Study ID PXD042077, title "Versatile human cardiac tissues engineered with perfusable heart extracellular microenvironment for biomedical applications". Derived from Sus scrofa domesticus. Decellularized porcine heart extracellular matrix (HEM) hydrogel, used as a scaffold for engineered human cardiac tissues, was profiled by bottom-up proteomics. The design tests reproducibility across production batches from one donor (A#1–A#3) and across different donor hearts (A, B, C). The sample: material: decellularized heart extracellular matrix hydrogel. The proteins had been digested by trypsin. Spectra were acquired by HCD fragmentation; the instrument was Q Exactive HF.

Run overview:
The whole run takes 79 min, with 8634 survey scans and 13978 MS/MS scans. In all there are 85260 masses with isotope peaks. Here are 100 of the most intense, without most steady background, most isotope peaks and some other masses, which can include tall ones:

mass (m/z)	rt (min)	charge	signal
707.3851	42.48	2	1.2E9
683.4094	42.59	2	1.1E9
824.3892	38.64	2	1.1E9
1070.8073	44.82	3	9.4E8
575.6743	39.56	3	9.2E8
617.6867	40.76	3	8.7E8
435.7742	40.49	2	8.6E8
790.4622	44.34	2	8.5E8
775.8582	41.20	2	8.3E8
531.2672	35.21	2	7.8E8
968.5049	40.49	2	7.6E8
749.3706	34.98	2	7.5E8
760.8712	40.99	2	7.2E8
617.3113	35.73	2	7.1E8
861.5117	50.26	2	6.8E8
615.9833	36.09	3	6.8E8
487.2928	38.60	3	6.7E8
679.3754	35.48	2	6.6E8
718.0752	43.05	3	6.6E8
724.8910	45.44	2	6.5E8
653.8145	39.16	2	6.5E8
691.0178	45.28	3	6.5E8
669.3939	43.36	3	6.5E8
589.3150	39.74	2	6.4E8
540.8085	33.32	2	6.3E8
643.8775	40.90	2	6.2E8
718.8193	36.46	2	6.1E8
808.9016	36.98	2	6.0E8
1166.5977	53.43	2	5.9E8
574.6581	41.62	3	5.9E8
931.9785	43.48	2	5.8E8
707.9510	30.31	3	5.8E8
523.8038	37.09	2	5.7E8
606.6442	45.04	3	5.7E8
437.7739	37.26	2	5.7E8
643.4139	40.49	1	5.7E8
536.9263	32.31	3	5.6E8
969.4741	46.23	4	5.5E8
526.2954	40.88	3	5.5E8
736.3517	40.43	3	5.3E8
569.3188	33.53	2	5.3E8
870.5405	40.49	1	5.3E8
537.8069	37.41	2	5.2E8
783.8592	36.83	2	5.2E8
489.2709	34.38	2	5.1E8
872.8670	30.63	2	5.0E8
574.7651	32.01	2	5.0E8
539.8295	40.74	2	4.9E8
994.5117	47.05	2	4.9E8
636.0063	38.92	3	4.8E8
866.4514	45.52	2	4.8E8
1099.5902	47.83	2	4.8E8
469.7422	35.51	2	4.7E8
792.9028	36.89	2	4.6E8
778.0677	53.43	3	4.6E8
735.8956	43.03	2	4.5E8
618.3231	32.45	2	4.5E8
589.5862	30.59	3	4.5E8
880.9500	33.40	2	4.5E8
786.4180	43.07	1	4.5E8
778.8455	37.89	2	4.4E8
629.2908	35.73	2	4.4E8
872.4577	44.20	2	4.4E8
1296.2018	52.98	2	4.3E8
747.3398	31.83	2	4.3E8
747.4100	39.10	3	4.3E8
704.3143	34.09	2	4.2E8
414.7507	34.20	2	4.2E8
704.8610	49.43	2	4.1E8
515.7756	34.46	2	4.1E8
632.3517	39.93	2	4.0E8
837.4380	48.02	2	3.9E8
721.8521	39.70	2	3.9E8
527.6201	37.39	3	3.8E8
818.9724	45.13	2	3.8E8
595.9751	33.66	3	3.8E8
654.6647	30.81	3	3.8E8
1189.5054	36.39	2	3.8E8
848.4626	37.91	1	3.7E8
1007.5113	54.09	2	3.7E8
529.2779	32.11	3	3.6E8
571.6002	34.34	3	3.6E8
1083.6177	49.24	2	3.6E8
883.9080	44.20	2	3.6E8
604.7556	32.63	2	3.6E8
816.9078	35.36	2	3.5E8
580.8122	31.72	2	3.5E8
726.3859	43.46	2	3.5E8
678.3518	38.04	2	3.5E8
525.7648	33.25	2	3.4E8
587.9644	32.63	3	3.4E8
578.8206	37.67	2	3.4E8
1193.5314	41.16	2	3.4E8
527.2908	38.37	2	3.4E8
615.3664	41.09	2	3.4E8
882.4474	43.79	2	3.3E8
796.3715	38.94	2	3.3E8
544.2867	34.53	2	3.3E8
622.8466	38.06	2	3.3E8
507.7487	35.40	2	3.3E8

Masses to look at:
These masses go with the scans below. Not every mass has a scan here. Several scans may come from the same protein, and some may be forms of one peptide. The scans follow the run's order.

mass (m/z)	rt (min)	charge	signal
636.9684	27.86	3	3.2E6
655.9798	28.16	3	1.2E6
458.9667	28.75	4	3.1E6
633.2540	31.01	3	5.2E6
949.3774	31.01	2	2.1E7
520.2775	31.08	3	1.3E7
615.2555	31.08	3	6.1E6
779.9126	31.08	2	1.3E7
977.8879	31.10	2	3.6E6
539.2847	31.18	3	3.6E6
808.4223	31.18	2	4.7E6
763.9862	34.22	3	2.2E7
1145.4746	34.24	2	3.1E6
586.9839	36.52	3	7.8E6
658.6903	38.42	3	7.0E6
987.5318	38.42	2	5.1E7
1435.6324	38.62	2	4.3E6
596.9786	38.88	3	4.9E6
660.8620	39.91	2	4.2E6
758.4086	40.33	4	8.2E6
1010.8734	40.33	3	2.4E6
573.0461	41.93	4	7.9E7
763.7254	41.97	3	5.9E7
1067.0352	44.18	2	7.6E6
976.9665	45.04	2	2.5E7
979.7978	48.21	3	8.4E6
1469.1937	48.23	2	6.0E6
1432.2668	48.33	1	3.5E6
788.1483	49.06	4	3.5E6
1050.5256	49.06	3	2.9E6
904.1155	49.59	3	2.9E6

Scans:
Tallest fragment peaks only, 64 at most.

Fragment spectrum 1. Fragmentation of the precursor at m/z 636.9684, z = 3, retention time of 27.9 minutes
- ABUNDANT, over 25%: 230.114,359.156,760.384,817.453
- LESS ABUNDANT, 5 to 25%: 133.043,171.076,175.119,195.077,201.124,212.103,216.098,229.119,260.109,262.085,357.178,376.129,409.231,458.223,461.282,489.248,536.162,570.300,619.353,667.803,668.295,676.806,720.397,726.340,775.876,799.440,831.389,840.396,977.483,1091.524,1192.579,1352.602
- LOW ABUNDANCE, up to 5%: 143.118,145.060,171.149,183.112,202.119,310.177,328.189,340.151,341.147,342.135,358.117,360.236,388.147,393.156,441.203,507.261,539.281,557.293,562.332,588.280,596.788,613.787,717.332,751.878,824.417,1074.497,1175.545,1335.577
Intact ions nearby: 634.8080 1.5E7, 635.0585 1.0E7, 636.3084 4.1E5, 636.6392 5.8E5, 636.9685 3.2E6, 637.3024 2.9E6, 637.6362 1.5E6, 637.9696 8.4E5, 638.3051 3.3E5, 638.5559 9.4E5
Peak identities: y1 +R at 175.119 | y3 +GK at 360.236 | y4 +T at 461.282 | y5 +T at 562.332 | y6 +G at 619.353 | y6(2+) at 310.177 | y7 +T at 720.397 | y8 +P at 817.453 | y8(2+) at 409.231 | y9 +C(+57.02) at 977.483 | y9(2+) at 489.248 | y10 +N at 1091.524 | y11 +T at 1192.579 | y11(2+) at 596.788 | y12 +C(+57.02) at 1352.602 | y12(2+) at 676.806 | y13(2+) +V at 726.340 | y14(2+) +V at 775.876 | y15(2+) +E at 840.396 | b2 +TQ at 230.114 | b3 +E at 359.156 | b4 +V at 458.223 | b5 +V at 557.293 | y8-H2O at 799.440 | y10-NH3 at 1074.497 | y11-NH3 at 1175.545 | y11-NH3(2+) at 588.280 | y12-NH3 at 1335.577 | y12-H2O(2+) at 667.803 | y12-NH3(2+) at 668.295 | y15-H2O(2+) at 831.389 | b2-H2O at 212.103 | b3-H2O at 341.147 | b4-NH3 at 441.203 | b5-H2O at 539.281 | a2 at 202.119 | EV-CO internal at 201.124 | TN internal at 216.098 | EV internal at 229.119 | VC(+57.02) internal at 260.109 | C(+57.02)T internal at 262.085 | EVV internal at 328.189 | QEV internal at 357.178 | C(+57.02)TN-H2O internal at 358.117 | C(+57.02)TN internal at 376.129 | C(+57.02)TNC(+57.02) internal at 536.162 | immonium C(cam) at 133.043
Peptide call: TQEVVC(+57.02)TNC(+57.02)PTGTTGKR (high, 99%)

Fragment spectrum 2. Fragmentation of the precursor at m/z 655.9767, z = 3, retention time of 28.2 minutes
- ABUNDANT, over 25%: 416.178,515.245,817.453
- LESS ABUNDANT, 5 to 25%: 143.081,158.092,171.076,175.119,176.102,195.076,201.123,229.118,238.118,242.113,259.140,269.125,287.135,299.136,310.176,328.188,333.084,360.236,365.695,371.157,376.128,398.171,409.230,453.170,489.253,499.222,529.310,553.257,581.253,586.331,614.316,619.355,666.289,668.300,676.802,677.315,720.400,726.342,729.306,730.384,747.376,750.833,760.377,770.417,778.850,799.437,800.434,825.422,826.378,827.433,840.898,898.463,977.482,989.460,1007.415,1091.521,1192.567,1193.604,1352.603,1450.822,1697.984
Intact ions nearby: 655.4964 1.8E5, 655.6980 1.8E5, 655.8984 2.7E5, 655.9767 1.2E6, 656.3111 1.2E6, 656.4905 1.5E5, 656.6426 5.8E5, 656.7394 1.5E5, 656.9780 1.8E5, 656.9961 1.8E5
Compared with scan 1, this peptide measures about 57.02 Da heavier. Recurring here: scan 1's y8(2+), y9, y9(2+), y10, y11, y12, y12(2+) and y13(2+). Shifted by that mass: that scan's b2 to 287.135, b3 to 416.178, b4 to 515.245, b5 to 614.316.
Peak identities: y1 +R at 175.119 | y3 +GK at 360.236 | y6 +GTT at 619.355 | y6(2+) at 310.176 | y7 +T at 720.400 | y8 +P at 817.453 | y8(2+) at 409.230 | y9 +C(+57.02) at 977.482 | y9(2+) at 489.253 | y10 +N at 1091.521 | y11 +T at 1192.567 | y12 +C(+57.02) at 1352.603 | y12(2+) at 676.802 | y13(2+) +V at 726.342 | b2 +(+57.02)-TQ at 287.135 | b3 +E at 416.178 | b4 +V at 515.245 | b5 +V at 614.316 | y1-NH3 at 158.092 | y8-H2O at 799.437 | y8-NH3 at 800.434 | y12-NH3(2+) at 668.300 | b2-H2O at 269.125 | b3-H2O at 398.171 | a2 at 259.140 | EV-CO internal at 201.123 | EV internal at 229.118 | EVV internal at 328.188 | C(+57.02)TN internal at 376.128
Peptide call: (+57.02)-TQEVVC(+57.02)TNC(+57.02)PTGTTGKR (medium, 75%)

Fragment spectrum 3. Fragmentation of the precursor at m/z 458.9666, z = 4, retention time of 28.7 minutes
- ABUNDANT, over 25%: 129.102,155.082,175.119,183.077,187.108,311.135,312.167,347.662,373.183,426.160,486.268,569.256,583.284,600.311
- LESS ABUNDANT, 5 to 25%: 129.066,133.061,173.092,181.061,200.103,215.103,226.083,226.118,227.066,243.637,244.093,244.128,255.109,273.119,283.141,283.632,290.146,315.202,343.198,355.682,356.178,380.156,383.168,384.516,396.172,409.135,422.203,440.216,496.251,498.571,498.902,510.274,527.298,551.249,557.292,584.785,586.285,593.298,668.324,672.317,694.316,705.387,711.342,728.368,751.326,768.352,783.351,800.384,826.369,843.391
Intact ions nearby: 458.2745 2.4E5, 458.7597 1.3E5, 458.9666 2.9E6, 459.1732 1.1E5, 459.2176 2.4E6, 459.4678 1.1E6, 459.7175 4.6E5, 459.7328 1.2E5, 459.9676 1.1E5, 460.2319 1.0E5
Peak identities: y1 +R at 175.119 | y2 +D at 290.146 | b6 at 728.368 | b7 +D at 843.391 | b7(2+) at 422.203 | y2-NH3 at 273.119 | b6-NH3 at 711.342 | b6-H2O(2+) at 355.682 | b6-NH3(2+) at 356.178 | b7-NH3 at 826.369
Peptide call: (+57.02)-EAQDVKDVDQNLMDR (very low, 25%); EAQDVK(+57.02)DVDQNLMDR (very low, 10%)
The site of the modification is ambiguous.

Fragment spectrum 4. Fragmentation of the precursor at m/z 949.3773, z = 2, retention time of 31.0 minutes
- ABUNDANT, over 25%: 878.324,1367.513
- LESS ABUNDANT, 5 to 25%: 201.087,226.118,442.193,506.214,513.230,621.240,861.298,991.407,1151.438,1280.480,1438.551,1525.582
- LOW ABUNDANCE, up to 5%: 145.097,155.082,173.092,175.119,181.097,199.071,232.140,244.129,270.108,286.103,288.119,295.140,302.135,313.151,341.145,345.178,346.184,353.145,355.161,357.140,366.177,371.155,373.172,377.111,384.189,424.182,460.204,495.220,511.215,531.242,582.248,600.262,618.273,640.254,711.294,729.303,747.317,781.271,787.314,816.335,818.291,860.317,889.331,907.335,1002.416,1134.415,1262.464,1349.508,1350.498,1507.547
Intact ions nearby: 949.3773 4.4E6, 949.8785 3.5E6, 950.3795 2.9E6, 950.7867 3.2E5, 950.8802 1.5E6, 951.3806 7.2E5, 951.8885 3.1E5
Peak identities: y1 +R at 175.119 | y2 +G at 232.140 | y3 +N at 346.184 | y4 +C(+57.02) at 506.214 | y5 +D at 621.240 | y6 +C(+57.02) at 781.271 | y7 +P at 878.324 | y8 +L at 991.407 | y9 +C(+57.02) at 1151.438 | y10 +E at 1280.480 | y11 +S at 1367.513 | y12 +A at 1438.551 | y13 +S at 1525.582 | b2 +AT at 173.092 | b3 +A at 244.129 | b4 +E at 373.172 | b5 +S at 460.204 | b6 +A at 531.242 | b7 +S at 618.273 | b8 +E at 747.317 | y7-H2O at 860.317 | y7-NH3 at 861.298 | y9-NH3 at 1134.415 | y10-H2O at 1262.464 | y11-H2O at 1349.508 | y11-NH3 at 1350.498 | b2-H2O at 155.082 | b3-H2O at 226.118 | b4-H2O at 355.161 | b5-H2O at 442.193 | b6-H2O at 513.230 | b7-H2O at 600.262 | b8-H2O at 729.303 | b9-H2O at 889.331 | b10-H2O at 1002.416 | a2 at 145.097 | a4 at 345.178 | AE internal at 201.087 | AES-H2O internal at 270.108 | AES internal at 288.119 | TAE internal at 302.135 | SEC(+57.02) internal at 377.111
Peptide call: ATAESASEC(+57.02)LPC(+57.02)DC(+57.02)NGR (high, 99%)

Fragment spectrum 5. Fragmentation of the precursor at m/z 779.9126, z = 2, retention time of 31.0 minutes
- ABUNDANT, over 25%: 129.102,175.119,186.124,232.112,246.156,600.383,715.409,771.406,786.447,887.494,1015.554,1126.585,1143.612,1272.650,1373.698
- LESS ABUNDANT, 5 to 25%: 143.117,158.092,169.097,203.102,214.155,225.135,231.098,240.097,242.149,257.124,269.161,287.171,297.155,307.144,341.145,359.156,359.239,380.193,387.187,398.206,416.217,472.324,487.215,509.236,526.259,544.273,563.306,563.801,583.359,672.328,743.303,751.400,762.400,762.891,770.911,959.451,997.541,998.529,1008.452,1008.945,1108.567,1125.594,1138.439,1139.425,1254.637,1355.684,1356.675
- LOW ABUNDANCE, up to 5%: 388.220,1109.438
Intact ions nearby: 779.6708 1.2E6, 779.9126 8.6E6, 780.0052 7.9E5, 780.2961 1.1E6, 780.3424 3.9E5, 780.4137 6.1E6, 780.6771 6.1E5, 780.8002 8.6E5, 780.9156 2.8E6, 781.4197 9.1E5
Peak identities: y1 +R at 175.119 | y2 +A at 246.156 | y3 +L at 359.239 | y4 +L at 472.324 | y5 +Q at 600.383 | y6 +D at 715.409 | y7 +A at 786.447 | y8 +T at 887.494 | y9 +Q at 1015.554 | y10 +Q at 1143.612 | y11 +E at 1272.650 | y12 +T at 1373.698 | y13(2+) +K at 751.400 | b2 +GK at 186.124 | b3 +T at 287.171 | b4 +E at 416.217 | b5 +Q at 544.273 | b6 +Q at 672.328 | b9 +TAD at 959.451 | y1-NH3 at 158.092 | y5-NH3 at 583.359 | y9-H2O at 997.541 | y9-NH3 at 998.529 | y10-H2O at 1125.594 | y10-NH3 at 1126.585 | y10-H2O(2+) at 563.306 | y10-NH3(2+) at 563.801 | y11-H2O at 1254.637 | y12-H2O at 1355.684 | y12-NH3 at 1356.675 | b2-NH3 at 169.097 | b3-H2O at 269.161 | b4-H2O at 398.206 | b5-H2O at 526.259 | a4 at 388.220 | parent-H2O(2+) at 770.911 | parent-NH3(2+) at 771.406 | TE-CO internal at 203.102 | QL-CO internal at 214.155 | TE internal at 231.098 | QL internal at 242.149 | QQ internal at 257.124 | TEQ-H2O internal at 341.145 | TEQ internal at 359.156 | TEQQ internal at 487.215
Peptide call: GKTEQQTADQLLAR (high, 99%)

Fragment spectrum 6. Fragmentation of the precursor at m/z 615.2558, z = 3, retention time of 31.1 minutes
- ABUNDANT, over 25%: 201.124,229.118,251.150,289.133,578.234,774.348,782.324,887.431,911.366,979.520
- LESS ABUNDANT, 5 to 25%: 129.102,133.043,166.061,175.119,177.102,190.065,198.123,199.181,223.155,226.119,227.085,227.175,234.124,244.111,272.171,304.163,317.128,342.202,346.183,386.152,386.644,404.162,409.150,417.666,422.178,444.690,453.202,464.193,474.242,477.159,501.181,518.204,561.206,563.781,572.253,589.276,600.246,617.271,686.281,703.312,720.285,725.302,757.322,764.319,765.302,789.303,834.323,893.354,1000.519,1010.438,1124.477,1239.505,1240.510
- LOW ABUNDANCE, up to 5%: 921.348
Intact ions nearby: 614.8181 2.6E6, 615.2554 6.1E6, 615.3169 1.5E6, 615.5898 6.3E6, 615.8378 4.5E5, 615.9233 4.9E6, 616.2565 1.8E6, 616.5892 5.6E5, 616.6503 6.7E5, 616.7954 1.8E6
Peak identities: y1 +R at 175.119 | y2 +E at 304.163 | y3 +C(+57.02) at 464.193 | y4 +N at 578.234 | y5 +F at 725.302 | y6 +G at 782.324 | y7 +E at 911.366 | y8 +V at 1010.438 | y9 +N at 1124.477 | y10 +D at 1239.505 | y12(2+) +C(+57.02)K at 764.319 | b2 +(+57.02)-C(+57.02)V at 317.128 | b3 +C(+57.02) at 477.159 | b5 +KD at 720.285 | b6 +N at 834.323 | b6(2+) at 417.666 | y4-NH3 at 561.206 | y6-NH3 at 765.302 | y7-H2O at 893.354 | b6-NH3(2+) at 409.150 | a1 at 190.065 | a2 at 289.133 | VE-CO internal at 201.124 | VE internal at 229.118 | C(+57.02)KD internal at 404.162 | C(+57.02)KDN internal at 518.204 | immonium C(cam) at 133.043 | y10 isotope at 1240.510
Peptide call: (+57.02)-C(+57.02)VC(+57.02)KDNVEGFNC(+57.02)ER (medium, 75%)

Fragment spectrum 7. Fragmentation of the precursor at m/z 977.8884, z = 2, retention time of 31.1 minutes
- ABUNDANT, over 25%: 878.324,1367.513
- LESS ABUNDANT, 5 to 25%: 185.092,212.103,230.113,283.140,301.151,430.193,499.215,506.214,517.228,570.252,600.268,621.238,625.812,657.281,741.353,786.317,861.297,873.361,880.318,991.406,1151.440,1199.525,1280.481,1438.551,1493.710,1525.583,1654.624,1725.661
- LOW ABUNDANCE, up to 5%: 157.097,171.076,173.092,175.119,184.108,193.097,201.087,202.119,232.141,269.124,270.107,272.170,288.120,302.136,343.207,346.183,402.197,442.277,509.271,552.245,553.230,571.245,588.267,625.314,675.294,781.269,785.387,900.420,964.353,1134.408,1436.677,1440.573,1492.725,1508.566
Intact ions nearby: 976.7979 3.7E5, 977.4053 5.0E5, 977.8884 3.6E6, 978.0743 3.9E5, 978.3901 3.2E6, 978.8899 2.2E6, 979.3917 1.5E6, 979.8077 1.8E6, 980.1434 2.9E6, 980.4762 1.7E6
Compared with scan 4, the neutral mass is about 57.02 Da heavier. Shared peaks include that scan's y6, y7, y8, y9, y10, y11, y12 and y13. Moved by the same mass: that scan's b2 to 230.113, b3 to 301.151, b4 to 430.193, b5 to 517.228, b6 to 588.267.
Peak identities: y1 +R at 175.119 | y2 +G at 232.141 | y3 +N at 346.183 | y4 +C(+57.02) at 506.214 | y5 +D at 621.238 | y6 +C(+57.02) at 781.269 | y7 +P at 878.324 | y8 +L at 991.406 | y9 +C(+57.02) at 1151.440 | y10 +E at 1280.481 | y11 +S at 1367.513 | y12 +A at 1438.551 | y13 +S at 1525.583 | y14 +E at 1654.624 | y15 +A at 1725.661 | b2 +(+57.02)-AT at 230.113 | b3 +A at 301.151 | b4 +E at 430.193 | b5 +S at 517.228 | b6 +A at 588.267 | b7 +S at 675.294 | y7-NH3 at 861.297 | y9-NH3 at 1134.408 | y13-NH3 at 1508.566 | b2-H2O at 212.103 | b3-H2O at 283.140 | b5-H2O at 499.215 | b6-H2O at 570.252 | b7-H2O at 657.281 | a2 at 202.119 | a4 at 402.197 | TA internal at 173.092 | AE internal at 201.087 | AES-H2O internal at 270.107 | AES internal at 288.120 | TAE internal at 302.136
Peptide call: (+57.02)-ATAESASEC(+57.02)LPC(+57.02)DC(+57.02)NGR (medium, 70%)

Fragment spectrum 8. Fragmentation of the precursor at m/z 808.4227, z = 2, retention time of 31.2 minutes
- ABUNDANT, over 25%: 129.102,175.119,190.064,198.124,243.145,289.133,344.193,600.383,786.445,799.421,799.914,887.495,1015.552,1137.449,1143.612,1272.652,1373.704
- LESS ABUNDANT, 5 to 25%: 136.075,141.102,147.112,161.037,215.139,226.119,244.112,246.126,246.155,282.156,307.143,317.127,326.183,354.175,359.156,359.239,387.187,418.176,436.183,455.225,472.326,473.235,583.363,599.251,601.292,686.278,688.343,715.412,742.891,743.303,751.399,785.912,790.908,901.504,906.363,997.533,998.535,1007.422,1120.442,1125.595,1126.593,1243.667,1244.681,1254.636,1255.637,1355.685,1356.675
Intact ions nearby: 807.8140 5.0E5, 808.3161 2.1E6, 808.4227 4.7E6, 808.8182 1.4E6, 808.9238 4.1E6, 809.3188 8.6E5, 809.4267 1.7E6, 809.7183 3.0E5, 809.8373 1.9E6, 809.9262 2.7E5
Relative to scan 5, this peptide measures about 57.02 Da heavier. The peaks in common include scan 5's y6, y7, y8, y9, y10, y11, y12 and y13(2+). Shifted by that mass: scan 5's b2 to 243.145, b3 to 344.193, b4 to 473.235, b5 to 601.292.
Peak identities: y1 +R at 175.119 | y2 +A at 246.155 | y3 +L at 359.239 | y4 +L at 472.326 | y5 +Q at 600.383 | y6 +D at 715.412 | y7 +A at 786.445 | y8 +T at 887.495 | y9 +Q at 1015.552 | y10 +Q at 1143.612 | y11 +E at 1272.652 | y12 +T at 1373.704 | y13(2+) +K at 751.399 | b2 +(+57.02)-GK at 243.145 | b3 +T at 344.193 | b4 +E at 473.235 | b5 +Q at 601.292 | y5-NH3 at 583.363 | y9-H2O at 997.533 | y9-NH3 at 998.535 | y10-H2O at 1125.595 | y10-NH3 at 1126.593 | y11-H2O at 1254.636 | y11-NH3 at 1255.637 | y12-H2O at 1355.685 | y12-NH3 at 1356.675 | y13-NH3(2+) at 742.891 | b2-NH3 at 226.119 | b3-H2O at 326.183 | b4-H2O at 455.225 | parent-H2O(2+) at 799.421 | parent-NH3(2+) at 799.914 | TEQ internal at 359.156
Peptide call: (+57.02)-GKTEQQTADQLLAR (fairly high, 90%)

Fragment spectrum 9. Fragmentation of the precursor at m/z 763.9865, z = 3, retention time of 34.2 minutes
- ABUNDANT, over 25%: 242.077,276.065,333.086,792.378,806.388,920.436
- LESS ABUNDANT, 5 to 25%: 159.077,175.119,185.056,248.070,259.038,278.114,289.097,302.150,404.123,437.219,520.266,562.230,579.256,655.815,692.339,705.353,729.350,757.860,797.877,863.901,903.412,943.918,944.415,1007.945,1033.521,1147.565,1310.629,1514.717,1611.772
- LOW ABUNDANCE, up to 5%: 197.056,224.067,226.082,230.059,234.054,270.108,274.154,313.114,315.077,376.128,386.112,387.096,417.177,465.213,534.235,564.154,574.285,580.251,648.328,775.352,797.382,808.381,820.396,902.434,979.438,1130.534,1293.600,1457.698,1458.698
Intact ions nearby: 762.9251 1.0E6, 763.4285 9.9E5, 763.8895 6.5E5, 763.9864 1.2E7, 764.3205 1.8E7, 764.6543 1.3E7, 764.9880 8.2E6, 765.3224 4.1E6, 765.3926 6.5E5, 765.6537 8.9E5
Peak identities: y1 +R at 175.119 | y4 +GC(+57.02)K at 520.266 | y5 +Q at 648.328 | y6 +G at 705.353 | y7 +S at 792.378 | y8 +Q at 920.436 | y9 +L at 1033.521 | y10 +N at 1147.565 | y10(2+) at 574.285 | y11 +Y at 1310.629 | y11(2+) at 655.815 | y12 +F at 1457.698 | y12(2+) at 729.350 | y13 +G at 1514.717 | y13(2+) at 757.860 | y14 +P at 1611.772 | y14(2+) at 806.388 | y15(2+) +D at 863.901 | y16(2+) +C(+57.02) at 943.918 | y17(2+) +A at 979.438 | y18(2+) +G at 1007.945 | b2 +DC(+57.02) at 276.065 | b3 +G at 333.086 | b4 +A at 404.123 | b5 +C(+57.02) at 564.154 | y7-NH3 at 775.352 | y8-H2O at 902.434 | y8-NH3 at 903.412 | y10-NH3 at 1130.534 | y11-NH3 at 1293.600 | y14-H2O(2+) at 797.382 | y14-NH3(2+) at 797.877 | b3-H2O at 315.077 | b4-H2O at 386.112 | a2 at 248.070 | a4 at 376.128 | DPG internal at 270.108 | YN internal at 278.114 | C(+57.02)GA internal at 289.097 | PGF internal at 302.150 | DPGF internal at 417.177 | PGFY internal at 465.213 | PGFYN internal at 579.256 | PGFYNL internal at 692.339 | y16(2+) isotope at 944.415 | y12 isotope at 1458.698
Peptide call: DC(+57.02)GAC(+57.02)DPGFYNLQSGQGC(+57.02)KR (high, 99%)

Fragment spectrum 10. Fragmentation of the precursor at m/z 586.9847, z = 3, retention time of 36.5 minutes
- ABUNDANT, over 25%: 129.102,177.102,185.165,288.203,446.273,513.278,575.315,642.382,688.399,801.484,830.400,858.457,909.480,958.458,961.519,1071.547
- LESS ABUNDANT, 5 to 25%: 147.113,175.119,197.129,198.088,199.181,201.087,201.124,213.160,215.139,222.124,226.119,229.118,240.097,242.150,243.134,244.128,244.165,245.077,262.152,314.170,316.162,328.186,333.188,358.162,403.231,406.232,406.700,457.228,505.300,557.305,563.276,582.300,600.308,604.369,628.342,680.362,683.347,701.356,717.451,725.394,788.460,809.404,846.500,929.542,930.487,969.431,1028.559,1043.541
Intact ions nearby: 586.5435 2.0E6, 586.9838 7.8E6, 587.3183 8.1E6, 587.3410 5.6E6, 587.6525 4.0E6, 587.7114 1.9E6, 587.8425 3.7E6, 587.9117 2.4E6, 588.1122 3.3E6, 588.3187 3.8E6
Peak identities: y1 +R at 175.119 | y2 +S at 262.152 | y3 +A at 333.188 | y4 +I at 446.273 | y5 +E at 575.315 | y6 +I at 688.399 | y7 +L at 801.484 | y8 +Q at 929.542 | b4 at 513.278 | b5 +S at 600.308 | b6 +T at 701.356 | b7 +E at 830.400 | b8 +Q at 958.458 | b9 +L at 1071.547 | y3-NH3 at 316.162 | y5-H2O at 557.305 | b5-H2O at 582.300 | b6-H2O at 683.347 | b7-H2O(2+) at 406.700 | VE-CO internal at 201.124 | IE-CO internal at 215.139 | VE internal at 229.118 | QL internal at 242.150 | IE internal at 243.134 | EIA internal at 314.170
Peptide call: (+57.02)-ARVESTEQLIEIASR (medium, 65%)

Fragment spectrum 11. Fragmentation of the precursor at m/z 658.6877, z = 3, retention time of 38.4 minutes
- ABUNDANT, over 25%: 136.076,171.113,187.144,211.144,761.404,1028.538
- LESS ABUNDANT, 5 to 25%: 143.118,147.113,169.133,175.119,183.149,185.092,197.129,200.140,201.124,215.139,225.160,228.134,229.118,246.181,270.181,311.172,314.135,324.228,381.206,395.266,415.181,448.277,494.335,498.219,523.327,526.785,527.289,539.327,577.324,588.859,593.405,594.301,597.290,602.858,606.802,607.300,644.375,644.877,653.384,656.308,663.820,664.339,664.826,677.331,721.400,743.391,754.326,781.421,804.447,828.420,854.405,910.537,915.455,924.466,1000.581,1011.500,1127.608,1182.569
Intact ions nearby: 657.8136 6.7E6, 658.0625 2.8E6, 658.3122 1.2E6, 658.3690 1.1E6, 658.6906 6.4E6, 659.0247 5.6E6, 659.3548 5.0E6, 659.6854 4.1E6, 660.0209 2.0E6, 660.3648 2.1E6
Peak identities: y1 +K at 147.113 | y2 +V at 246.181 | y4 +TT at 448.277 | y5 +E at 577.324 | y7 +PS at 761.404 | y7(2+) at 381.206 | y8 +Y at 924.466 | y9 +S at 1011.500 | y11 +GN at 1182.569 | b2 +VA at 171.113 | b3 +V at 270.181 | b6 +PLI at 593.405 | y7-H2O at 743.391 | a2 at 143.118 | PSE internal at 314.135 | PLI internal at 324.228 | PLIA internal at 395.266 | PSET internal at 415.181 | PLIAQ internal at 523.327 | immonium Y at 136.076
Peptide call: VAVPLIAQGNSYPSETTVK (high, 99%)

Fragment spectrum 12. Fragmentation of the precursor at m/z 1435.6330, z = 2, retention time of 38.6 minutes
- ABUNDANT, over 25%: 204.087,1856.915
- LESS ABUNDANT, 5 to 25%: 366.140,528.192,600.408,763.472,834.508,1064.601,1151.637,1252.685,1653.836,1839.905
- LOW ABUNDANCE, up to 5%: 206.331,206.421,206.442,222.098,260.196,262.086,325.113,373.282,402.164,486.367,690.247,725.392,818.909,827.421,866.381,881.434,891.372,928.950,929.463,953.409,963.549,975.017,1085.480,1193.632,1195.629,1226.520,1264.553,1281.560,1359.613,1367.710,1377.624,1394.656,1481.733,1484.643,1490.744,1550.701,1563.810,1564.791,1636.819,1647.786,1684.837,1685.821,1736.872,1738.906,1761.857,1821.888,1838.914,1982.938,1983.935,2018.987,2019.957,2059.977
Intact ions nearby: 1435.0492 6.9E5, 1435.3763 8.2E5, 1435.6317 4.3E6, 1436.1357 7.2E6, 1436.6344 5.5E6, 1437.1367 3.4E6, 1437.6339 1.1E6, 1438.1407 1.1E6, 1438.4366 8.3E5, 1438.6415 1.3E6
Peak identities: y2 +LK at 260.196 | y3 +L at 373.282 | y4 +L at 486.367 | y5 +N at 600.408 | y6 +Y at 763.472 | y7 +A at 834.508 | y8 +E at 963.549 | y9 +T at 1064.601 | y10 +S at 1151.637 | y11 +T at 1252.685 | y12 +D at 1367.710 | y13 +N at 1481.733 | b4 at 402.164 | b9 at 891.372 | b12 +YNL at 1281.560 | b13 +L at 1394.656 | b12-NH3 at 1264.553 | b13-NH3 at 1377.624 | ox HexNAc at 204.087 | ox HexHexNAc at 366.140 | ox Hex2HexNAc at 528.192 | Y0(2+) at 827.421 | Y1(2+) at 928.950 | Y0 at 1653.836 | Y1 at 1856.915 | Y2 at 2059.977
Peptide call: TAN(+1216.42)DTSTEAYNLLLK (fairly high, 90%)

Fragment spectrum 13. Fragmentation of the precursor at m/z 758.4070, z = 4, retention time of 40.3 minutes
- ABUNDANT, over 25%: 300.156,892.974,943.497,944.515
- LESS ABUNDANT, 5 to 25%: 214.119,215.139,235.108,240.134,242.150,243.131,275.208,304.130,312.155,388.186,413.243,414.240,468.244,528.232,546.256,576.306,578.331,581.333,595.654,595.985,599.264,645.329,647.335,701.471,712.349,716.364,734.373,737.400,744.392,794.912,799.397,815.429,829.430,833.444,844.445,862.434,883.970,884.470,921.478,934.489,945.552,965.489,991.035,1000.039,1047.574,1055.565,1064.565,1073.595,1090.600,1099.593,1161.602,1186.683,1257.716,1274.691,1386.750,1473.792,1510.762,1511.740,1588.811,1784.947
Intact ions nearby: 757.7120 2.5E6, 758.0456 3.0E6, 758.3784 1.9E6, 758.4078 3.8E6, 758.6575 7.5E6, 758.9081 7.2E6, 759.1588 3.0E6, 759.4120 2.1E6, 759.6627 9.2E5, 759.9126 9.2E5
Peak identities: y2 +KK at 275.208 | y6 at 701.471 | y9 +ENE at 1073.595 | y10 +L at 1186.683 | y11 +A at 1257.716 | y12 +E at 1386.750 | y13 +S at 1473.792 | y13(2+) at 737.400 | y14 +D at 1588.811 | y14(2+) at 794.912 | y15(2+) +V at 844.445 | y16 +P at 1784.947 | y16(2+) at 892.974 | y16(3+) at 595.654 | y17(2+) +T at 943.497 | y18(2+) +L at 1000.039 | y20(2+) +AQ at 1099.593 | b3 +AVE at 300.156 | b4 +I at 413.243 | b5 +Y at 576.306 | b6 +A at 647.335 | b7 +S at 734.373 | b8 +V at 833.444 | y16-H2O(2+) at 883.970 | y16-NH3(2+) at 884.470 | y17-H2O(2+) at 934.489 | y18-H2O(2+) at 991.035 | y20-H2O(2+) at 1090.600 | b7-H2O at 716.364 | b8-H2O at 815.429 | LT internal at 215.139 | YA internal at 235.108 | QL internal at 242.150 | PVD internal at 312.155 | PVDSE internal at 528.232 | PVDSEA internal at 599.264 | y16(3+) isotope at 595.985
Peptide call: AVEIYASVAQLTPVDSEALENEANKIKK (high, 99%)

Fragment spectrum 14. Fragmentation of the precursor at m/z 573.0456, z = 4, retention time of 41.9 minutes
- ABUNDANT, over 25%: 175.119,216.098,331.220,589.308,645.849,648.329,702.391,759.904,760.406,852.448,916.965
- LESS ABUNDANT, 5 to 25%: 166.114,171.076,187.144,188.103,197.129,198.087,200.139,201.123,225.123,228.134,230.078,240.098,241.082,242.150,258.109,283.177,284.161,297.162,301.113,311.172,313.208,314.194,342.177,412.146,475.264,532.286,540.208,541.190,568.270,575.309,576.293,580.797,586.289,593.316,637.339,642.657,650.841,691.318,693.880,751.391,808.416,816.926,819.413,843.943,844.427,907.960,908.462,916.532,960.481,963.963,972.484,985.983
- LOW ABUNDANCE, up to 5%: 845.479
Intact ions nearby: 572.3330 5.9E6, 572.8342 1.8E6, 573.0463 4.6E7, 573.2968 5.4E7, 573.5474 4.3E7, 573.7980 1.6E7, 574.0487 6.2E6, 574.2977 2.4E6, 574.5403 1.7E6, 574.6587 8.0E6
Peak identities: y1 +R at 175.119 | y2 +R at 331.220 | y2(2+) at 166.114 | y4 +FD at 593.316 | y4(2+) at 297.162 | y7(2+) +LKD at 475.264 | y8(2+) +N at 532.286 | y9(2+) +N at 589.308 | y10(2+) +L at 645.849 | y11(2+) +I at 702.391 | y12(2+) +D at 759.904 | y13(2+) +N at 816.926 | y14(2+) +A at 852.448 | y15(2+) +E at 916.965 | b2 +NT at 216.098 | b5 +LQE at 586.289 | y2-H2O at 313.208 | y2-NH3 at 314.194 | y4-H2O at 575.309 | y4-NH3 at 576.293 | y5-NH3 at 691.318 | y6-NH3 at 819.413 | y9-NH3(2+) at 580.797 | y10-NH3(2+) at 637.339 | y11-NH3(2+) at 693.880 | y12-NH3(2+) at 751.391 | y13-NH3(2+) at 808.416 | y15-H2O(2+) at 907.960 | y15-NH3(2+) at 908.462 | y16-NH3(2+) at 972.484 | b2-H2O at 198.087 | b3-H2O at 311.172 | b5-H2O at 568.270 | a2 at 188.103 | LN-CO internal at 200.139 | LN internal at 228.134 | ND internal at 230.078 | QE-H2O internal at 240.098 | LQ internal at 242.150 | QE internal at 258.109 | AND internal at 301.113 | LNN internal at 342.177 | y12(2+) isotope at 760.406
Peptide call: NTLQEANDILNNLKDFDRR (high, 99%)

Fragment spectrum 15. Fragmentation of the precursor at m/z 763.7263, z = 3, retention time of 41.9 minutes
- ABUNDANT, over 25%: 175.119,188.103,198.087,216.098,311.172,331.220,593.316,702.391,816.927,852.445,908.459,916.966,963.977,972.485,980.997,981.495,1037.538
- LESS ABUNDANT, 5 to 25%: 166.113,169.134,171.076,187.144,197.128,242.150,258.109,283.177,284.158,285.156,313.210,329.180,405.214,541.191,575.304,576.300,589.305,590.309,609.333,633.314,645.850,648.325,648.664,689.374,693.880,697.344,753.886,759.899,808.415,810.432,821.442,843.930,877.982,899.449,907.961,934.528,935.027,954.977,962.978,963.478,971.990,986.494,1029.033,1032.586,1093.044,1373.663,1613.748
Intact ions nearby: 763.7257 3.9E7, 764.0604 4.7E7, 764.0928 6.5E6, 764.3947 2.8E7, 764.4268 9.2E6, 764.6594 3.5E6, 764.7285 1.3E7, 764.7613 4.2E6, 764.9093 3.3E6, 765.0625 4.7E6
The same neutral mass as scan 14, at another charge and at about the same time. The peaks in common include scan 14's y4, y9(2+), y10(2+), y11(2+), y12(2+), y13(2+), y14(2+) and y15(2+).
Peak identities: y1 +R at 175.119 | y2 +R at 331.220 | y2(2+) at 166.113 | y4 +FD at 593.316 | y9(2+) at 589.305 | y10(2+) +L at 645.850 | y11(2+) +I at 702.391 | y12(2+) +D at 759.899 | y13(2+) +N at 816.927 | y14(2+) +A at 852.445 | y15(2+) +E at 916.966 | y16(2+) +Q at 980.997 | y17(2+) +L at 1037.538 | b2 +NT at 216.098 | b3 +L at 329.180 | y2-H2O at 313.210 | y4-H2O at 575.304 | y11-NH3(2+) at 693.880 | y13-NH3(2+) at 808.415 | y14-NH3(2+) at 843.930 | y15-H2O(2+) at 907.961 | y15-NH3(2+) at 908.459 | y16-H2O(2+) at 971.990 | y16-NH3(2+) at 972.485 | y17-NH3(2+) at 1029.033 | b2-H2O at 198.087 | b3-H2O at 311.172 | a2 at 188.103 | LQ internal at 242.150 | QE internal at 258.109 | y16(2+) isotope at 981.495
Peptide call: NTLQEANDILNNLKDFDRR (high, 99%)

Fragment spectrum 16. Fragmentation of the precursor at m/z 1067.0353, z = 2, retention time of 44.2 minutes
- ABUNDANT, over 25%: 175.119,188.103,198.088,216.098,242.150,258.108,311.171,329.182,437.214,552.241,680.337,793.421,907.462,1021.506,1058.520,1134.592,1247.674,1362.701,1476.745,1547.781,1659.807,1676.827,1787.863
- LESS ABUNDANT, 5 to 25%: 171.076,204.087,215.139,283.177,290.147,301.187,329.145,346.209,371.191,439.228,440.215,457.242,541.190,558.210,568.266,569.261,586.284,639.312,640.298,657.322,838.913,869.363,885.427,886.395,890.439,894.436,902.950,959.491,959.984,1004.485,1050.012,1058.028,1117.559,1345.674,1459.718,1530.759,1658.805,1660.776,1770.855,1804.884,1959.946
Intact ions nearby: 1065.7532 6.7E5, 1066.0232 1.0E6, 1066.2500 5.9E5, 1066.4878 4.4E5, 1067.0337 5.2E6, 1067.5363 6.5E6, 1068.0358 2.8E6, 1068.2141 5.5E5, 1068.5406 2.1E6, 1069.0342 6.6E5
Against scan 14, the neutral mass is about 156.10 Da lighter. Shared peaks include that scan's b2, b5 and y1. Shifted by that mass, divided by the ion's charge: that scan's y4 to 437.214 (y3 here), y15(2+) to 838.913 (y14(2+) here).
Peak identities: y1 +R at 175.119 | y2 +D at 290.147 | y3 +F at 437.214 | y4 +D at 552.241 | y5 +K at 680.337 | y6 +L at 793.421 | y7 +N at 907.462 | y8 +N at 1021.506 | y9 +L at 1134.592 | y10 +I at 1247.674 | y11 +D at 1362.701 | y12 +N at 1476.745 | y13 +A at 1547.781 | y14 +E at 1676.827 | y14(2+) at 838.913 | y15 +Q at 1804.884 | y15(2+) at 902.950 | y16(2+) +L at 959.491 | b2 +NT at 216.098 | b3 +L at 329.182 | b4 +Q at 457.242 | b5 +E at 586.284 | b6 +A at 657.322 | b8 +ND at 886.395 | y7-NH3 at 890.439 | y8-NH3 at 1004.485 | y9-NH3 at 1117.559 | y11-NH3 at 1345.674 | y12-NH3 at 1459.718 | y13-NH3 at 1530.759 | y14-H2O at 1658.805 | y14-NH3 at 1659.807 | y15-NH3 at 1787.863 | y15-NH3(2+) at 894.436 | b2-H2O at 198.088 | b3-H2O at 311.171 | b4-H2O at 439.228 | b4-NH3 at 440.215 | b5-NH3 at 569.261 | b6-H2O at 639.312 | b6-NH3 at 640.298 | b8-NH3 at 869.363 | a2 at 188.103 | a3 at 301.187 | parent-H2O(2+) at 1058.028 | parent-NH3(2+) at 1058.520 | TL internal at 215.139 | LQ internal at 242.150 | QE internal at 258.108 | QEA internal at 329.145 | LQE internal at 371.191
Peptide call: NTLQEANDILNNLKDFDR (high, 99%)

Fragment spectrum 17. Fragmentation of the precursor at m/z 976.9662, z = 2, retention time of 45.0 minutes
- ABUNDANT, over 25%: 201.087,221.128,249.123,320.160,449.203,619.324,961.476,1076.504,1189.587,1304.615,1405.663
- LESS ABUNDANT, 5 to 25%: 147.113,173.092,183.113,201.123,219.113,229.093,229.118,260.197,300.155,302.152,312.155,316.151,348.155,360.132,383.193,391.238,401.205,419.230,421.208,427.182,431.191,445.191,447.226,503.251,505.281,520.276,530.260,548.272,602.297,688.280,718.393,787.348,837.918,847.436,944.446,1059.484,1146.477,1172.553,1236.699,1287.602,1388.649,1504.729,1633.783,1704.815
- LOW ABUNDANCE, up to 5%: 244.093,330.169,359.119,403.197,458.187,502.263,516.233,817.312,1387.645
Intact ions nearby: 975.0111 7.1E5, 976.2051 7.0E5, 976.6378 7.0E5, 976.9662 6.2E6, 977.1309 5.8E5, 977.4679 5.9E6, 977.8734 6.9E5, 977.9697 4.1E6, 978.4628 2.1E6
Peak identities: y1 +K at 147.113 | y2 +L at 260.197 | y3 +M at 391.238 | y4 +N at 505.281 | y5 +N at 619.324 | y6 +V at 718.393 | y7 +E at 847.436 | y8 +N at 961.476 | y9 +D at 1076.504 | y10 +L at 1189.587 | y11 +D at 1304.615 | y12 +T at 1405.663 | y13 +V at 1504.729 | y14 +E at 1633.783 | y15 +A at 1704.815 | b2 +TF at 249.123 | b3 +A at 320.160 | b4 +E at 449.203 | b5 +V at 548.272 | y5-NH3 at 602.297 | y8-NH3 at 944.446 | y9-NH3 at 1059.484 | y10-NH3 at 1172.553 | y12-H2O at 1387.645 | y12-NH3 at 1388.649 | b3-H2O at 302.152 | b4-H2O at 431.191 | b5-H2O at 530.260 | a2 at 221.128 | a4 at 421.208 | a5 at 520.276 | AE-CO internal at 173.092 | VT-H2O internal at 183.113 | AE internal at 201.087 | VT internal at 201.123 | FA internal at 219.113 | NN internal at 229.093 | EV internal at 229.118 | NE internal at 244.093 | AEV internal at 300.155 | VTD internal at 316.151 | FAE internal at 348.155 | DNE internal at 359.119 | NNM internal at 360.132 | AEVT internal at 401.205 | EVTD internal at 445.191 | FAEV internal at 447.226 | DLDN internal at 458.187
Peptide call: TFAEVTDLDNEVNNMLK (high, 99%)

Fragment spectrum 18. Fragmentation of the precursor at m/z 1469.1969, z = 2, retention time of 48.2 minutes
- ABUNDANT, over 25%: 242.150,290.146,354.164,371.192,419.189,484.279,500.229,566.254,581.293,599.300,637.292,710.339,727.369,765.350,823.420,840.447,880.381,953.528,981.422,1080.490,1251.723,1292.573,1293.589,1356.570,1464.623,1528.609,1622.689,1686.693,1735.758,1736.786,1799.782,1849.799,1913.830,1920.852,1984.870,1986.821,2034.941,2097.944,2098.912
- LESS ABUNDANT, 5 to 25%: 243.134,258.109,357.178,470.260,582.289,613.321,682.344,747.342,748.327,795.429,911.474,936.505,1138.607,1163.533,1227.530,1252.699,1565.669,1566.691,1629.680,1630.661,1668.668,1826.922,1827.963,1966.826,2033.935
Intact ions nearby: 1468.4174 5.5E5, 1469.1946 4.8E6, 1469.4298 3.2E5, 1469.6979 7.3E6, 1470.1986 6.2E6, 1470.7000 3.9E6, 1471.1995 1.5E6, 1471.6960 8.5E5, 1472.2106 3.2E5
Peak identities: y2 +DR at 290.146 | y3 +E at 419.189 | y4 +F at 566.254 | y5 +A at 637.292 | y6 +Q at 765.350 | y7 +D at 880.381 | y8 +T at 981.422 | y9 +V at 1080.490 | y10 +M(+15.99) at 1227.530 | y11 +E at 1356.570 | y13 +GD at 1528.609 | y14 +T at 1629.680 | y15 +G at 1686.693 | y16 +L at 1799.782 | y17 +N at 1913.830 | y18 +A at 1984.870 | y19 +I at 2097.944 | b2 +LQ at 242.150 | b3 +E at 371.192 | b4 +L at 484.279 | b5 +E at 613.321 | b6 +N at 727.369 | b7 +L at 840.447 | b8 +I at 953.528 | b10 +AN at 1138.607 | y6-H2O at 747.342 | y6-NH3 at 748.327 | y10-CH4SO at 1163.533 | y11-CH4SO at 1292.573 | y13-CH4SO at 1464.623 | y14-CH4SO at 1565.669 | y15-CH4SO at 1622.689 | y15-H2O at 1668.668 | y18-CH4SO at 1920.852 | y18-H2O at 1966.826 | y19-CH4SO at 2033.935 | b3-NH3 at 354.164 | b6-NH3 at 710.339 | b7-NH3 at 823.420 | b8-NH3 at 936.505 | EL internal at 243.134 | QE internal at 258.109 | LEN internal at 357.178 | LENL internal at 470.260 | y19-CH4SO isotope at 2034.941
Peptide call: LQELENLIANLGTGDEM(+15.99)VTDQAFEDR (high, 99%)

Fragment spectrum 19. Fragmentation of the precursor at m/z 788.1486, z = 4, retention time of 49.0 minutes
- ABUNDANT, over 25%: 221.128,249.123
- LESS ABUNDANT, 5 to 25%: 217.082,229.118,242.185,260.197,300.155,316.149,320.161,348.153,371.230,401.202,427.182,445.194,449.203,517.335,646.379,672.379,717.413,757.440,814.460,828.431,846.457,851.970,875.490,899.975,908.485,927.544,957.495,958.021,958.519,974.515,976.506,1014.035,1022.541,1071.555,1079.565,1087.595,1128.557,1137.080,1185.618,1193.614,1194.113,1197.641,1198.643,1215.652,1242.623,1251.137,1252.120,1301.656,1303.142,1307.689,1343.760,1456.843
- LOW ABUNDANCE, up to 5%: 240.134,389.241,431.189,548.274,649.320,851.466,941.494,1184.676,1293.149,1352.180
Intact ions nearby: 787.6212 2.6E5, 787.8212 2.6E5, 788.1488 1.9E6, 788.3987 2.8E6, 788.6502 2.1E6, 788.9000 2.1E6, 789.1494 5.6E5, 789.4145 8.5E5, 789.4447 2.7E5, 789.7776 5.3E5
Compared with scan 17, this peptide measures about 1196.65 Da heavier. Recurring here: that scan's b2, b3, b4, b5 and y2. Moved by the same mass: scan 17's y1 to 1343.760 (y11 here).
Peak identities: y2 +LK at 260.197 | y3 +E at 389.241 | y4 +K at 517.335 | y5 +E at 646.379 | y6 +A at 717.413 | y7 +E at 846.457 | y8 +Q at 974.515 | y9 +L at 1087.595 | y10 +Q at 1215.652 | y11 +K at 1343.760 | y11(2+) at 672.379 | y12 +L at 1456.843 | y14(2+) +NM at 851.466 | y15(2+) +N at 908.485 | y16(2+) +V at 958.021 | y17(2+) +E at 1022.541 | y18(2+) +N at 1079.565 | y19(2+) +D at 1137.080 | y20(2+) +L at 1193.614 | y21(2+) +D at 1251.137 | y22(2+) +T at 1301.656 | b2 +TF at 249.123 | b3 +A at 320.161 | b4 +E at 449.203 | b5 +V at 548.274 | b6 +T at 649.320 | y2-H2O at 242.185 | y3-H2O at 371.230 | y8-NH3 at 957.495 | y10-H2O at 1197.641 | y10-NH3 at 1198.643 | y15-NH3(2+) at 899.975 | y17-NH3(2+) at 1014.035 | y19-NH3(2+) at 1128.557 | y21-NH3(2+) at 1242.623 | y22-NH3(2+) at 1293.149 | b4-H2O at 431.189 | a2 at 221.128 | TD internal at 217.082 | AEV internal at 300.155 | VTD internal at 316.149 | FAE internal at 348.153 | AEVT internal at 401.202 | EVTD internal at 445.194 | y14(2+) isotope at 851.970 | y16(2+) isotope at 958.519 | y20(2+) isotope at 1194.113
Peptide call: TFAEVTDLDNEVNNMLKQLQEAEKELK (high, 99%)
Probably co-isolated: DLYSGLIGPLIVC(+57.02)R/2 at m/z 788.43, with b2 at 229.118 | y6 at 757.440 | y7 at 814.460 | y8 at 927.544 | y11 at 1184.676

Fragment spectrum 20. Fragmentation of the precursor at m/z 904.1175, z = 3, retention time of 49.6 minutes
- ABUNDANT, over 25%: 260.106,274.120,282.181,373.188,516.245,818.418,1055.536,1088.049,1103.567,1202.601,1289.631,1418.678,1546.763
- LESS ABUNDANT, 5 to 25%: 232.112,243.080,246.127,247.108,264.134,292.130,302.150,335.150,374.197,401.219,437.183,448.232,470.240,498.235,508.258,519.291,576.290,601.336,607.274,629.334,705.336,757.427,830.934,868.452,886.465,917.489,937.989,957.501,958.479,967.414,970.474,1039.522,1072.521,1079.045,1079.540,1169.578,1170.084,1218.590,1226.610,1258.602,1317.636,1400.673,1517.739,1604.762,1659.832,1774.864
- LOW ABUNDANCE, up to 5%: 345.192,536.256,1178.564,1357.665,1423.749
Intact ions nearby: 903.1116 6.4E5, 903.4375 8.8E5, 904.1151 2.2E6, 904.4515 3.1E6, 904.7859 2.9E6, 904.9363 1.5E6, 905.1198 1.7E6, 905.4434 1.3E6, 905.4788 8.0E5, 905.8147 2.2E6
Peak identities: y2 +C(+57.02)R at 335.150 | y3 +L at 448.232 | y4 +Q at 576.290 | y5 +E at 705.336 | y6 +L at 818.418 | y7 +V at 917.489 | y8 +W at 1103.567 | y9 +D at 1218.590 | y10 +A at 1289.631 | y11 +E at 1418.678 | y12 +K at 1546.763 | y13 +L at 1659.832 | y14 +D at 1774.864 | y17(2+) +GFV at 1039.522 | y18(2+) +P at 1088.049 | y19(2+) +Y at 1169.578 | b2 +VC(+57.02) at 260.106 | b3 +L at 373.188 | b4 +Y at 536.256 | y11-H2O at 1400.673 | y18-H2O(2+) at 1079.045 | y18-NH3(2+) at 1079.540 | a2 at 232.112 | a3 at 345.192 | a4 at 508.258 | C(+57.02)L-CO internal at 246.127 | C(+57.02)L internal at 274.120 | PGF internal at 302.150 | PGFV internal at 401.219 | C(+57.02)LY internal at 437.183 | PGFVD internal at 516.245 | y19(2+) isotope at 1170.084
Peptide call: VC(+57.02)LYPGFVDLKEADWVLEQLC(+57.02)R (high, 99%)

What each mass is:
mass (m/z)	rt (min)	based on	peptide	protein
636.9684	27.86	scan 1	TQEVVC(+57.02)TNC(+57.02)PTGTTGKR	LAMC1
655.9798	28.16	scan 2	(+57.02)-TQEVVC(+57.02)TNC(+57.02)PTGTTGKR (uncertain)	LAMC1, if the peptide is right
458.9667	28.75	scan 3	(+57.02)-EAQDVKDVDQNLMDR (only a guess)	LAMC1, if the peptide is right
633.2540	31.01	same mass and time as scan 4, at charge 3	ATAESASEC(+57.02)LPC(+57.02)DC(+57.02)NGR	LAMC1
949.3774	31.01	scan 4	ATAESASEC(+57.02)LPC(+57.02)DC(+57.02)NGR	LAMC1
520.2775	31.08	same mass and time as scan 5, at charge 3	GKTEQQTADQLLAR	LAMC1
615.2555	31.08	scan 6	(+57.02)-C(+57.02)VC(+57.02)KDNVEGFNC(+57.02)ER (uncertain)	LAMC1, if the peptide is right
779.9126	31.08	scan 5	GKTEQQTADQLLAR	LAMC1
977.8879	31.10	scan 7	(+57.02)-ATAESASEC(+57.02)LPC(+57.02)DC(+57.02)NGR (uncertain)	LAMC1, if the peptide is right
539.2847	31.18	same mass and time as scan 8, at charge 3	(+57.02)-GKTEQQTADQLLAR	LAMC1
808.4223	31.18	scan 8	(+57.02)-GKTEQQTADQLLAR	LAMC1
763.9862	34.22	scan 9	DC(+57.02)GAC(+57.02)DPGFYNLQSGQGC(+57.02)KR	LAMC1
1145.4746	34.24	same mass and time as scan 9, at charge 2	DC(+57.02)GAC(+57.02)DPGFYNLQSGQGC(+57.02)KR	LAMC1
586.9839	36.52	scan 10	(+57.02)-ARVESTEQLIEIASR (uncertain)	LAMC1, if the peptide is right
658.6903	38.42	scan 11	VAVPLIAQGNSYPSETTVK	LAMC1
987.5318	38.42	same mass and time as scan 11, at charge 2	VAVPLIAQGNSYPSETTVK	LAMC1
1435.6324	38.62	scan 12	TAN(+1216.42)DTSTEAYNLLLK	LAMC1
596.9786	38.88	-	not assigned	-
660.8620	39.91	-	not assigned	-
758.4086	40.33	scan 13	AVEIYASVAQLTPVDSEALENEANKIKK	LAMC1
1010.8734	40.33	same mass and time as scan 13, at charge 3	AVEIYASVAQLTPVDSEALENEANKIKK	LAMC1
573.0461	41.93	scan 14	NTLQEANDILNNLKDFDRR	LAMC1
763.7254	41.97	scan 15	NTLQEANDILNNLKDFDRR	LAMC1
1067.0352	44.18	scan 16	NTLQEANDILNNLKDFDR	LAMC1
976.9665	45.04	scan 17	TFAEVTDLDNEVNNMLK	LAMC1
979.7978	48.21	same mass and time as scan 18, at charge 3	LQELENLIANLGTGDEM(+15.99)VTDQAFEDR	LAMC1
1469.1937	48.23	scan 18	LQELENLIANLGTGDEM(+15.99)VTDQAFEDR	LAMC1
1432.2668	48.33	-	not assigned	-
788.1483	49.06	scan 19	TFAEVTDLDNEVNNMLKQLQEAEKELK	LAMC1
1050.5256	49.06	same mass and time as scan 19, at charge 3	TFAEVTDLDNEVNNMLKQLQEAEKELK	LAMC1
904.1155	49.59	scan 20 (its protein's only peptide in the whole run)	VC(+57.02)LYPGFVDLKEADWVLEQLC(+57.02)R	Alpha-ketoglutarate-dependent dioxygenase alkB homolog 3 (A0A480SMH5) (rests on one peptide)

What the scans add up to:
- Scans 1, 4, 5, 8, 9, 11, 12, 13, 14, 15, 16, 17, 18 and 19: 12 peptides of Laminin subunit gamma-1 (LAMC1, A0A8D0REQ7). These scans cover residues 330-346, 603-621, 786-802, 914-933, 1048-1073, 1202-1216, 1263-1290, 1327-1340, 1357-1375 and 1449-1475 of its 1608 residues. Scans 2, 3, 6, 7 and 10 may belong here too.